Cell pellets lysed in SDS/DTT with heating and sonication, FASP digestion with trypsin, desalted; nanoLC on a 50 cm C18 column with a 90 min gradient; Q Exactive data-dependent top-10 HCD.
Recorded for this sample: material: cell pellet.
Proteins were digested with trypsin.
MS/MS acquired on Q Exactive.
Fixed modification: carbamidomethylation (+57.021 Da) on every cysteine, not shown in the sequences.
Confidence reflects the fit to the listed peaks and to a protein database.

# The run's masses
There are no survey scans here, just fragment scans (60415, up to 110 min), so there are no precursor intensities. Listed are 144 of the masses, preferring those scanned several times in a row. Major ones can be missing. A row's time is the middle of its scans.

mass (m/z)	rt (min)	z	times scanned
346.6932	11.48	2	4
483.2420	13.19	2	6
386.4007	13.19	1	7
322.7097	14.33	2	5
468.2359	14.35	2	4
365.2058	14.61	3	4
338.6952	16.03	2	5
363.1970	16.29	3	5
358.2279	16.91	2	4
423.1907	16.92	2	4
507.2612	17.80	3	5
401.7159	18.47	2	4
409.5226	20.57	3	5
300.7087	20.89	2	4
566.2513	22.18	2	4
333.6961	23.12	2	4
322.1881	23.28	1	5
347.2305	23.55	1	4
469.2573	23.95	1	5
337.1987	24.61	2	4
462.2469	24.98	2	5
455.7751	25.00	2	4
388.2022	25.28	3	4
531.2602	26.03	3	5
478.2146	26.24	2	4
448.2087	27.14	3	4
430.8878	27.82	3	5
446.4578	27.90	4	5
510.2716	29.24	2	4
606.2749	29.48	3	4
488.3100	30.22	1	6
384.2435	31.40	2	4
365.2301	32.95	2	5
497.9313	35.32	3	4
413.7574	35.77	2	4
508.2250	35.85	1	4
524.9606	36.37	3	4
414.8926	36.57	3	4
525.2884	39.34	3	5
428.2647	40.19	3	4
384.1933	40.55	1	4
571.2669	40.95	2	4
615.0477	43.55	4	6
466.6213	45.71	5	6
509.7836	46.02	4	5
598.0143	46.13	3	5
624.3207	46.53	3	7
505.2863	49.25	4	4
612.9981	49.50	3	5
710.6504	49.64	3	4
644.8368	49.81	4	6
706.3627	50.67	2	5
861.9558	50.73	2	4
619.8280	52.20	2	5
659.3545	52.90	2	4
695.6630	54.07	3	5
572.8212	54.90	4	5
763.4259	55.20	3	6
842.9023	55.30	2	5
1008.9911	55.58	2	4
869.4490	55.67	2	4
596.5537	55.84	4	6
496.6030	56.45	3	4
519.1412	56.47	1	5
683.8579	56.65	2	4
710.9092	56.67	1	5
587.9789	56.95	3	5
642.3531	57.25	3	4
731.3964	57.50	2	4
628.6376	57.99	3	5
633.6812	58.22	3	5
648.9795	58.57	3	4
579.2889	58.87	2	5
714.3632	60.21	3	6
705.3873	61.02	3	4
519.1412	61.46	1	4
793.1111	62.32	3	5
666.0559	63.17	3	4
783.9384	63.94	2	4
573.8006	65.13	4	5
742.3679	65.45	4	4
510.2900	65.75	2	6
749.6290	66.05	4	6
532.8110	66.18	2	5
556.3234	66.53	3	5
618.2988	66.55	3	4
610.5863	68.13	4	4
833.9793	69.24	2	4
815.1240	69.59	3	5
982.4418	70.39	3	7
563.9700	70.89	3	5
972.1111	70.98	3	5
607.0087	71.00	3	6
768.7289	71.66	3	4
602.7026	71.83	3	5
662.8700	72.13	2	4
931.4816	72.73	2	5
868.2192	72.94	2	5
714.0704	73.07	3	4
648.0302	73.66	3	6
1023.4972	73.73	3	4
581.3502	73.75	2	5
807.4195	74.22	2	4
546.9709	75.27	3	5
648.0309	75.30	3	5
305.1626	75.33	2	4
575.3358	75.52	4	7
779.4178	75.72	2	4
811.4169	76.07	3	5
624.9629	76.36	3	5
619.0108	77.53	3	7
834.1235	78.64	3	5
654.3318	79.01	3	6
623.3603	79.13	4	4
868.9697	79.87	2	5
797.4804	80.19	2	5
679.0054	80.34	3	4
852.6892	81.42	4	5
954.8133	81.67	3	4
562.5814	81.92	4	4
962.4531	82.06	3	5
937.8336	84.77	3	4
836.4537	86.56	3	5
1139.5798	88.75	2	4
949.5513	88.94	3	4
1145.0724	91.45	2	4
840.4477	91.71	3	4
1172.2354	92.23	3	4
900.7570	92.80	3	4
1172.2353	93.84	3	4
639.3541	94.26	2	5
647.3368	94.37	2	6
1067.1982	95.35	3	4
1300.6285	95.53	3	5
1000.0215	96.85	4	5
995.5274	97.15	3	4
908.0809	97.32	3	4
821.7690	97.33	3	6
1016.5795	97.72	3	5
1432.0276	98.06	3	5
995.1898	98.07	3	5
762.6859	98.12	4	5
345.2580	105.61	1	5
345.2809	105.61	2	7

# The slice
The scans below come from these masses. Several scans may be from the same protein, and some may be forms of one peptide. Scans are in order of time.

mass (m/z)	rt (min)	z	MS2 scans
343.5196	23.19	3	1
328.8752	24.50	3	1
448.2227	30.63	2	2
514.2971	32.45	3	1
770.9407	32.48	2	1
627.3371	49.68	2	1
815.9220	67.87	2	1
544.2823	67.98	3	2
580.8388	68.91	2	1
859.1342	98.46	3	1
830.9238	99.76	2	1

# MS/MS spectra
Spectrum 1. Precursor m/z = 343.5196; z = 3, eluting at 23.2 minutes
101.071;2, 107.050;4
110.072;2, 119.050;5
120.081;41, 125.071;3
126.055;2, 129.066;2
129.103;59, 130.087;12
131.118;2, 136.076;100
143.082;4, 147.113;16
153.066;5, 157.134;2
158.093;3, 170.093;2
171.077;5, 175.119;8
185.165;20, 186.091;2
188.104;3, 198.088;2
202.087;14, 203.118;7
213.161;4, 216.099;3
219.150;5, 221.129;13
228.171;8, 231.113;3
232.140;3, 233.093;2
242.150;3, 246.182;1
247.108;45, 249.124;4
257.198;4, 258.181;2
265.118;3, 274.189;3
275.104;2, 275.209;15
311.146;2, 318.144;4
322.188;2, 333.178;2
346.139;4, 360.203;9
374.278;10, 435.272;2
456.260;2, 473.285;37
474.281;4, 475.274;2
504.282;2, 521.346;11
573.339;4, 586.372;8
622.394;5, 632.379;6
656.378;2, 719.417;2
Putative peptide: EYNTFVKK
Est. probability: 0.99
Source protein: Glutaconyl-CoA decarboxylase subunit alpha (FUT82_03405, A0AAE6ITU4, Treponema phagedenis)
What each peak is:
136.076: immonium Y
129.103: y(1)-H2O
120.081: immonium F
147.113: y(1)
275.209: y(2)
221.129: internal TF-CO
130.087: y(1)-NH3
521.346: y(4)
374.278: y(3)
228.171: internal VK
622.394: y(5)
249.124: internal TF
257.198: y(2)-H2O
188.104: internal NT-CO
216.099: internal NT
265.118: a(2)
231.113: internal TF-H2O
198.088: internal NT-H2O
275.104: b(2)-H2O
258.181: y(2)-NH3
719.417: y(6)-NH3

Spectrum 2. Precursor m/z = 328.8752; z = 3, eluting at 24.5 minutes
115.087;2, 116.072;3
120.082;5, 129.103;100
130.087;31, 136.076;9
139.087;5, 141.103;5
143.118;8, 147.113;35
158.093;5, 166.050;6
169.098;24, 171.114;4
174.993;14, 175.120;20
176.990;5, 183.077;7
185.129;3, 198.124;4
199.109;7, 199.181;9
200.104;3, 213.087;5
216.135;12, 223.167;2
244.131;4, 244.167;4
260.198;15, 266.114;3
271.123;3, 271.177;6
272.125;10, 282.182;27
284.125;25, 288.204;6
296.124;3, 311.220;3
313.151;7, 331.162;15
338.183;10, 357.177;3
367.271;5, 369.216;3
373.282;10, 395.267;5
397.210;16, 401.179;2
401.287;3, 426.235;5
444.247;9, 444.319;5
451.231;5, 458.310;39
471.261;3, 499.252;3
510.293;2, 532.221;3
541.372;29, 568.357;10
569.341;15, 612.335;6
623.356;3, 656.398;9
Putative peptide: ISKDPALIK
Est. probability: 0.99
Source protein: Adenylate/guanylate cyclase domain-containing protein (FUT82_07215, A0AAE6IT20, Treponema phagedenis)
What each peak is:
129.103: y(1)-H2O
147.113: y(1)
130.087: y(1)-NH3
541.372: y(5)
282.182: internal PAL
284.125: internal DPA
397.210: internal DPAL
331.162: internal SKD
260.198: y(2)
373.282: y(3)
656.398: y(6)
444.247: b(4)
313.151: internal SKD-H2O
612.335: b(6)
444.319: y(4)
395.267: internal PALI
426.235: b(4)-H2O

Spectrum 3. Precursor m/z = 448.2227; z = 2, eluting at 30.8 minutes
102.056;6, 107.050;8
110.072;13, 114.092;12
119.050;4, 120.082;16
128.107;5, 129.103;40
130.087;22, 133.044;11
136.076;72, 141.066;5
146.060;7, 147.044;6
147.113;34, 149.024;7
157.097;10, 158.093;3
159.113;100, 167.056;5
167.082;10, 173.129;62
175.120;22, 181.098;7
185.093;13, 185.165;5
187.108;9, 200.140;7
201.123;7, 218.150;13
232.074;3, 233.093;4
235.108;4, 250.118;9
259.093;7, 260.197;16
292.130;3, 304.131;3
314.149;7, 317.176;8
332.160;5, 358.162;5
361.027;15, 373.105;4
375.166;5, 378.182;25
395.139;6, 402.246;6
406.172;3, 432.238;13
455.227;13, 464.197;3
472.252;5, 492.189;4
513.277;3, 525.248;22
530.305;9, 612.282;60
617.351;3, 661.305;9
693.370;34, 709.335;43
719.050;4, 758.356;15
Putative peptide: SVPSFCAK
Est. probability: 0.99
Source protein: Glutaconyl-CoA decarboxylase subunit alpha (FUT82_03405, A0AAE6ITU4, Treponema phagedenis)
What each peak is:
159.113: a(2)
612.282: y(5)
709.335: y(6)
129.103: y(1)-H2O
147.113: y(1)
378.182: y(3)
130.087: y(1)-NH3
525.248: y(4)
120.082: immonium F
218.150: y(2)
133.044: immonium C(cam)
187.108: b(2)
201.123: y(2)-NH3
314.149: internal PSF-H2O
200.140: y(2)-H2O
395.139: internal SFC
332.160: internal PSF
492.189: internal PSFC
Likely also present: KGTANIPNDAWR/3 at m/z 448.24, with y(1) 175.120, y(3) 432.238, b(5) 472.252, y(5) 661.305, y(6) 758.356

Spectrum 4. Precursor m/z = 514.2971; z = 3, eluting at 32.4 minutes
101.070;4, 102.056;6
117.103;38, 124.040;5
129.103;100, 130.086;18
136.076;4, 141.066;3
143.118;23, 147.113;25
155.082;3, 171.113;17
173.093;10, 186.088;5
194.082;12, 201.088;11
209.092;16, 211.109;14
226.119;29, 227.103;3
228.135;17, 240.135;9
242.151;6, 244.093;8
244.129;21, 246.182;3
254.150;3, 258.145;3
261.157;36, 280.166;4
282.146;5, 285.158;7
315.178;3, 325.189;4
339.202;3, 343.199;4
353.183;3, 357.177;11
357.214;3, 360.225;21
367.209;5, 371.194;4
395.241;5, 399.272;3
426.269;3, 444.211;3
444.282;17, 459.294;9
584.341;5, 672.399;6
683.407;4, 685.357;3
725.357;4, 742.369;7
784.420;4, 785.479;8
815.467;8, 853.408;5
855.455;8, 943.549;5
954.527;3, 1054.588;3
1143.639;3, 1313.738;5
Putative peptide: VQGLAEKDQLVVNK
Est. probability: 0.99
Source protein: Adenylate/guanylate cyclase domain-containing protein (FUT82_07215, A0AAE6IT20, Treponema phagedenis)
What each peak is:
129.103: y(1)-H2O
261.157: y(2)
147.113: y(1)
244.129: y(2)-NH3
360.225: y(3)
130.086: y(1)-NH3
228.135: b(2)
211.109: b(2)-NH3
357.177: internal DQL
459.294: y(4)
815.467: y(7)
285.158: b(3)
102.056: immonium E
242.151: internal GLA
1313.738: y(12)
371.194: internal GLAE
343.199: y(3)-NH3
101.070: immonium Q
683.407: y(6)-NH3
426.269: internal LVVN
1054.588: y(9)-H2O
444.211: internal AEKD
1143.639: y(10)
Likely also present: DKIEVPTVK/2 at m/z 514.81, with y(2) 246.182, b(3) 357.214, y(4) 444.282, y(6) 672.399, y(7) 785.479

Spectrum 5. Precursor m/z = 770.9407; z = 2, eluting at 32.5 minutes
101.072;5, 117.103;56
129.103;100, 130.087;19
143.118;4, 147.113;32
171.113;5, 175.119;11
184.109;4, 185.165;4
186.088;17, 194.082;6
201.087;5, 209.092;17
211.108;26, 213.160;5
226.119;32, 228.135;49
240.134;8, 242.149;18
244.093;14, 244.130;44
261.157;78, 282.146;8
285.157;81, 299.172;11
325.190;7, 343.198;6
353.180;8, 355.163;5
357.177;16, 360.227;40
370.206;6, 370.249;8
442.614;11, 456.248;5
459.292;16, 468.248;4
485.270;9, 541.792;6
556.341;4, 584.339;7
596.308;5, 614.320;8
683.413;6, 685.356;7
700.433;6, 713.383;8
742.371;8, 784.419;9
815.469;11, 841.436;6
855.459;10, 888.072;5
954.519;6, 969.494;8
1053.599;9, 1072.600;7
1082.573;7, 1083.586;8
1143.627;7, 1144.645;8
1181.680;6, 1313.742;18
The same neutral mass as scan 4, in a different charge state and at about the same time. The peaks in common include that scan's b(3), y(1), y(2), y(3), y(4), y(7), y(10) and y(12).
Putative peptide: VQGLAEKDQLVVNK
Est. probability: 0.99
Source protein: Adenylate/guanylate cyclase domain-containing protein (FUT82_07215, A0AAE6IT20, Treponema phagedenis)
What each peak is:
129.103: y(1)-H2O
285.157: b(3)
261.157: y(2)
228.135: b(2)
244.130: y(2)-NH3
360.227: y(3)
147.113: y(1)
211.108: b(2)-NH3
130.087: y(1)-NH3
1313.742: y(12)
242.149: internal QL
186.088: internal QG
357.177: internal DQL
459.292: y(4)
244.093: internal DQ
299.172: internal QGL
815.469: y(7)
485.270: internal KDQL
969.494: b(9)
1082.573: b(10)
1143.627: y(10)
1072.600: y(9)
700.433: y(6)
841.436: b(8)
343.198: y(3)-NH3
683.413: y(6)-NH3
541.792: b(10)(2+)
370.206: internal QGLA
101.072: immonium Q
201.087: internal AE
171.113: internal GL
456.248: internal DQLV
213.160: internal LV
185.165: internal LV-CO
143.118: internal GL-CO

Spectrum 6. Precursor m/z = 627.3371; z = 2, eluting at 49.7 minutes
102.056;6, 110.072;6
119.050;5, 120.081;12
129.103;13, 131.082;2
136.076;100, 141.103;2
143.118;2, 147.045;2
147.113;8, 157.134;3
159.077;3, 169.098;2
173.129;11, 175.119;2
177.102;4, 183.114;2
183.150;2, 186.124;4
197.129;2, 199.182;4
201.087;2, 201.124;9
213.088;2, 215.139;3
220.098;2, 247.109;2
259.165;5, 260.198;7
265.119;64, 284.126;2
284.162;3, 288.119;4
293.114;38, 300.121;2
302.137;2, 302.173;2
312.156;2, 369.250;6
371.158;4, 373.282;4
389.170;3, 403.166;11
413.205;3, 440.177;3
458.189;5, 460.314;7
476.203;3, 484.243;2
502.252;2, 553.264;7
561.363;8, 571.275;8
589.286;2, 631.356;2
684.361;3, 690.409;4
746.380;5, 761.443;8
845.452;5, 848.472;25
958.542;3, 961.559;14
Putative peptide: YEISAETSLLK
Est. probability: 0.99
Source protein: Adenylate/guanylate cyclase domain-containing protein (FUT82_07215, A0AAE6IT20, Treponema phagedenis)
What each peak is:
136.076: immonium Y
265.119: a(2)
293.114: b(2)
848.472: y(8)
961.559: y(9)
129.103: y(1)-H2O
173.129: internal IS-CO
201.124: internal IS
761.443: y(7)
147.113: y(1)
561.363: y(5)
260.198: y(2)
460.314: y(4)
102.056: immonium E
690.409: y(6)
288.119: internal SAE
373.282: y(3)
284.162: internal TSL-H2O
159.077: internal SA
389.170: internal SAET
201.087: internal AE
183.114: internal IS-H2O
302.173: internal TSL
284.126: internal AET-H2O
302.137: internal AET
131.082: internal SA-CO

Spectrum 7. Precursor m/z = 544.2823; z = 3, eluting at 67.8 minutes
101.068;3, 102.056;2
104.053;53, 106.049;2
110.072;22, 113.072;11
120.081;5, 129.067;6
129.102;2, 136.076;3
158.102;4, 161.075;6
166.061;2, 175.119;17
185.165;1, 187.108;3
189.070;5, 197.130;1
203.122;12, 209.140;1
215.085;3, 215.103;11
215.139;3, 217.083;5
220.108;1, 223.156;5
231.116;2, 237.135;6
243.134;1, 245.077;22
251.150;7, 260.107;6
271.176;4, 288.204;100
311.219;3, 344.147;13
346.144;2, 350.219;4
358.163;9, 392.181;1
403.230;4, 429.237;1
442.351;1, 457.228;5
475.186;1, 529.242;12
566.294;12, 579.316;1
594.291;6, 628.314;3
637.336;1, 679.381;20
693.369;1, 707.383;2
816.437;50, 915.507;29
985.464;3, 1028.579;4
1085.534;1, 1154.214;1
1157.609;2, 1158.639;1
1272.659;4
Putative peptide: AGMVDEIVHLYDIR
Est. probability: 0.99
Source protein: Glutaconyl-CoA decarboxylase subunit alpha (FUT82_03405, A0AAE6ITU4, Treponema phagedenis)
What each peak is:
288.204: y(2)
104.053: immonium M
816.437: y(6)
915.507: y(7)
245.077: internal DE
110.072: immonium H
679.381: y(5)
175.119: y(1)
344.147: internal VDE
203.122: internal MV-CO
566.294: y(4)
529.242: internal HLYD
215.103: internal VD
358.163: internal DEI
251.150: internal HL
161.075: internal GM-CO
129.067: b(2)
260.107: b(3)
237.135: internal VH
189.070: internal GM
223.156: internal HL-CO
457.228: internal VDEI
217.083: internal DE-CO
271.176: y(2)-NH3
350.219: internal IVH
403.230: y(3)
1272.659: y(10)
136.076: immonium Y
215.139: internal EI-CO
187.108: internal VD-CO
628.314: y(10)-NH3(2+)
346.144: internal MVD
102.056: immonium E
231.116: internal MV
392.181: internal LYD
243.134: internal EI
209.140: internal VH-CO
579.316: y(9)(2+)
475.186: internal MVDE

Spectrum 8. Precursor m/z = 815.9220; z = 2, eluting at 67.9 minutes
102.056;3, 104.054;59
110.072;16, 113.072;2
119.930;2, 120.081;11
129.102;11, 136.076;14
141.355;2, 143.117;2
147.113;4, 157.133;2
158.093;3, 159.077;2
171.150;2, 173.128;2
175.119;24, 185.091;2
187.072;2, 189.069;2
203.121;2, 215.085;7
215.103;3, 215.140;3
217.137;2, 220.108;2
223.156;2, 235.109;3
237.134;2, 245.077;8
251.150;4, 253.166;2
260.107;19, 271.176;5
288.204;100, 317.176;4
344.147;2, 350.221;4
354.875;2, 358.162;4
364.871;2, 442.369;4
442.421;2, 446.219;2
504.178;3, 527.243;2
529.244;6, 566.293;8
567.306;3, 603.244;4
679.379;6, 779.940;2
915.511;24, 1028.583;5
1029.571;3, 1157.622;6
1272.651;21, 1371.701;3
Same neutral mass as scan 7, in a different charge state and at about the same time. The peaks in common include scan 7's b(3), y(1), y(2), y(4), y(5), y(7) and y(10).
Putative peptide: AGMVDEIVHLYDIR
Est. probability: 0.99
Source protein: Glutaconyl-CoA decarboxylase subunit alpha (FUT82_03405, A0AAE6ITU4, Treponema phagedenis)
What each peak is:
288.204: y(2)
104.054: immonium M
915.511: y(7)
175.119: y(1)
1272.651: y(10)
260.107: b(3)
110.072: immonium H
136.076: immonium Y
566.293: y(4)
245.077: internal DE
679.379: y(5)
529.244: internal HLYD
1157.622: y(9)
1028.583: y(8)
271.176: y(2)-NH3
251.150: internal HL
350.221: internal IVH
603.244: b(6)
358.162: internal DEI
102.056: immonium E
215.103: internal VD
158.093: y(1)-NH3
1371.701: y(11)
237.134: internal VH
344.147: internal VDE
189.069: internal GM
223.156: internal HL-CO

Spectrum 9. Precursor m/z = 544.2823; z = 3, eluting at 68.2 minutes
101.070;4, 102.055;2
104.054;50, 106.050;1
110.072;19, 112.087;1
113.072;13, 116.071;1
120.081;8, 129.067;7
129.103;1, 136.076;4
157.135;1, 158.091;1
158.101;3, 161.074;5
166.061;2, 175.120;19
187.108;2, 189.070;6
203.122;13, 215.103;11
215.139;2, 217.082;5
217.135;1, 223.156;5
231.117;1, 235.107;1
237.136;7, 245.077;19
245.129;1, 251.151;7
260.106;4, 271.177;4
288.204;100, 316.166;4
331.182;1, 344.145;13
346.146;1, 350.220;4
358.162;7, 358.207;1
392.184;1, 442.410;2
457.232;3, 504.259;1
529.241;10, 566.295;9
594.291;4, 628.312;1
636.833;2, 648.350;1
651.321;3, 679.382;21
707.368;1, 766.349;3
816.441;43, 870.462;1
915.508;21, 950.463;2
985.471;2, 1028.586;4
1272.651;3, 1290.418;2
Same precursor as scan 7 and at about the same time. The peaks in common include that scan's b(3), y(1), y(2), y(4), y(5), y(6), y(7) and y(10).
Putative peptide: AGMVDEIVHLYDIR
Est. probability: 0.99
Source protein: Glutaconyl-CoA decarboxylase subunit alpha (FUT82_03405, A0AAE6ITU4, Treponema phagedenis)
What each peak is:
288.204: y(2)
104.054: immonium M
816.441: y(6)
679.382: y(5)
915.508: y(7)
110.072: immonium H
245.077: internal DE
175.120: y(1)
203.122: internal MV-CO
344.145: internal VDE
215.103: internal VD
529.241: internal HLYD
566.295: y(4)
129.067: b(2)
251.151: internal HL
358.162: internal DEI
237.136: internal VH
189.070: internal GM
217.082: internal DE-CO
223.156: internal HL-CO
161.074: internal GM-CO
271.177: y(2)-NH3
101.070: a(2)
260.106: b(3)
1028.586: y(8)
350.220: internal IVH
136.076: immonium Y
457.232: internal VDEI
1272.651: y(10)
102.055: immonium E
187.108: internal VD-CO
636.833: y(10)(2+)
231.117: internal MV
112.087: immonium R-NH3
628.312: y(10)-NH3(2+)
346.146: internal MVD
158.091: y(1)-NH3
331.182: y(5)-H2O(2+)
392.184: internal LYD

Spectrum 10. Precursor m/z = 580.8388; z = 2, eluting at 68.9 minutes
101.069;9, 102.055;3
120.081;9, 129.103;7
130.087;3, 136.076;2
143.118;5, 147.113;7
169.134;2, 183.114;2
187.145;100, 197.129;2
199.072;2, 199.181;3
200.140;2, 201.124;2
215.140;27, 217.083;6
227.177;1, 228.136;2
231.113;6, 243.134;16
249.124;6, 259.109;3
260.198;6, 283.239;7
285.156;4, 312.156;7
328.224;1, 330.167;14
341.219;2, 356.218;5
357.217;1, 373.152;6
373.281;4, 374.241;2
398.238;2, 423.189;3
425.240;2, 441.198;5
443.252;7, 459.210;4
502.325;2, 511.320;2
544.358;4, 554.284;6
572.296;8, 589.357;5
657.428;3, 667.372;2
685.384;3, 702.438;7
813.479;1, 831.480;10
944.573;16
Putative peptide: EFNLLGLNLK
Est. probability: 0.85
Source protein: Adenylate/guanylate cyclase domain-containing protein (FUT82_07215, A0AAE6IT20, Treponema phagedenis)
What each peak is:
120.081: immonium F
147.113: y(1)
129.103: y(1)-H2O
260.198: y(2)
249.124: a(2)
373.152: b(3)-H2O
102.055: a(1)
657.428: y(6)
130.087: y(1)-NH3
259.109: b(2)-H2O
374.241: y(3)
357.217: y(3)-NH3
Likely also present: TILELSELIK/2 at m/z 579.86, with b(2) 215.140, b(3) 328.224, y(3) 373.281, y(4) 502.325, y(5) 589.357, y(6) 702.438, y(7) 831.480, y(8) 944.573

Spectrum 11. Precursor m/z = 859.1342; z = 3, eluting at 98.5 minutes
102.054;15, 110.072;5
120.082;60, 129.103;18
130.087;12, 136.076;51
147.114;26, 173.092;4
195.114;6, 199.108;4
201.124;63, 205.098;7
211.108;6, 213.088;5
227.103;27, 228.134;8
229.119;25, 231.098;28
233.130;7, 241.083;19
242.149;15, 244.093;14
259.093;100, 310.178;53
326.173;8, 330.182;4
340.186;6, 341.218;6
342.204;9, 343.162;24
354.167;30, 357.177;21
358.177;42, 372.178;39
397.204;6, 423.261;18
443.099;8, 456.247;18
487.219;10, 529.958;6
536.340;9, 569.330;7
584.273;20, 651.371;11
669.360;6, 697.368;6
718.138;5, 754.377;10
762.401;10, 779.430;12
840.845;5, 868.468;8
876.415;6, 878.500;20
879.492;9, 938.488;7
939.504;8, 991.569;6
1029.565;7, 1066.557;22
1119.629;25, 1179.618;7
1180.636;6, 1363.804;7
Putative peptide: EELFPPYPELGLAGALVQDLIYK
Est. probability: 0.99
Source protein: Adenylate/guanylate cyclase domain-containing protein (FUT82_07215, A0AAE6IT20, Treponema phagedenis)
What each peak is:
259.093: b(2)
201.124: internal DL-CO
120.082: immonium F
310.178: y(2)
136.076: immonium Y
358.177: internal PPY
372.178: b(3)
354.167: b(3)-H2O
231.098: a(2)
227.103: internal PE
147.114: y(1)
229.119: internal DL
343.162: internal VQD
357.177: internal QDL
584.273: internal PPYPE
878.500: y(7)
241.083: b(2)-H2O
456.247: internal LVQD
129.103: y(1)-H2O
423.261: y(3)
242.149: internal GLA
102.054: a(1)
244.093: internal QD
779.430: y(6)
130.087: y(1)-NH3
651.371: y(5)
762.401: y(6)-NH3
487.219: internal PYPE
536.340: y(4)
342.204: internal DLI
228.134: internal VQ
340.186: internal PEL
195.114: internal PP
876.415: b(7)
341.218: internal LVQ
199.108: internal PE-CO

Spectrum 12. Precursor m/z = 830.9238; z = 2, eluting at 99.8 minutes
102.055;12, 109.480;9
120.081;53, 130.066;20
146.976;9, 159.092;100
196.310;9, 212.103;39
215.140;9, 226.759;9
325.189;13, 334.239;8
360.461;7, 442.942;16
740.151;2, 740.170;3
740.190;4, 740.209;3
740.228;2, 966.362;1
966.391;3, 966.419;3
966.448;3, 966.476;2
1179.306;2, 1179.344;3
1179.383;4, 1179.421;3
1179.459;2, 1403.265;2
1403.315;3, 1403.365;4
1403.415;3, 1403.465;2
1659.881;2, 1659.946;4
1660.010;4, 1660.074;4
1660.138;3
Putative peptide: no confident match

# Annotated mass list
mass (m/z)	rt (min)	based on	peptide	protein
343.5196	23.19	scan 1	EYNTFVKK	Glutaconyl-CoA decarboxylase subunit alpha (A0AAE6ITU4)
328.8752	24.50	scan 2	ISKDPALIK	Adenylate/guanylate cyclase domain-containing protein (A0AAE6IT20)
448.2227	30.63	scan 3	SVPSFCAK	Glutaconyl-CoA decarboxylase subunit alpha (A0AAE6ITU4)
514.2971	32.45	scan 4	VQGLAEKDQLVVNK	Adenylate/guanylate cyclase domain-containing protein (A0AAE6IT20)
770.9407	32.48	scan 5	VQGLAEKDQLVVNK	Adenylate/guanylate cyclase domain-containing protein (A0AAE6IT20)
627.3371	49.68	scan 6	YEISAETSLLK	Adenylate/guanylate cyclase domain-containing protein (A0AAE6IT20)
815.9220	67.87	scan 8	AGMVDEIVHLYDIR	Glutaconyl-CoA decarboxylase subunit alpha (A0AAE6ITU4)
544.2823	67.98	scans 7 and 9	AGMVDEIVHLYDIR	Glutaconyl-CoA decarboxylase subunit alpha (A0AAE6ITU4)
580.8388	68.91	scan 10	EFNLLGLNLK	Adenylate/guanylate cyclase domain-containing protein (A0AAE6IT20)
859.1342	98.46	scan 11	EELFPPYPELGLAGALVQDLIYK	Adenylate/guanylate cyclase domain-containing protein (A0AAE6IT20)
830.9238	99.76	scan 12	no label	-

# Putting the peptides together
- Scans 1, 3, 7, 8 and 9: 3 peptides of Glutaconyl-CoA decarboxylase subunit alpha (FUT82_03405, A0AAE6ITU4, Treponema phagedenis). These scans cover residues 526-547 and 578-585 of its 585 residues.
- Scans 2, 4, 5, 6, 10 and 11: 5 peptides of Adenylate/guanylate cyclase domain-containing protein (FUT82_07215, A0AAE6IT20, Treponema phagedenis). These scans cover residues 5-14, 131-164, 179-192 and 204-212 of its 232 residues.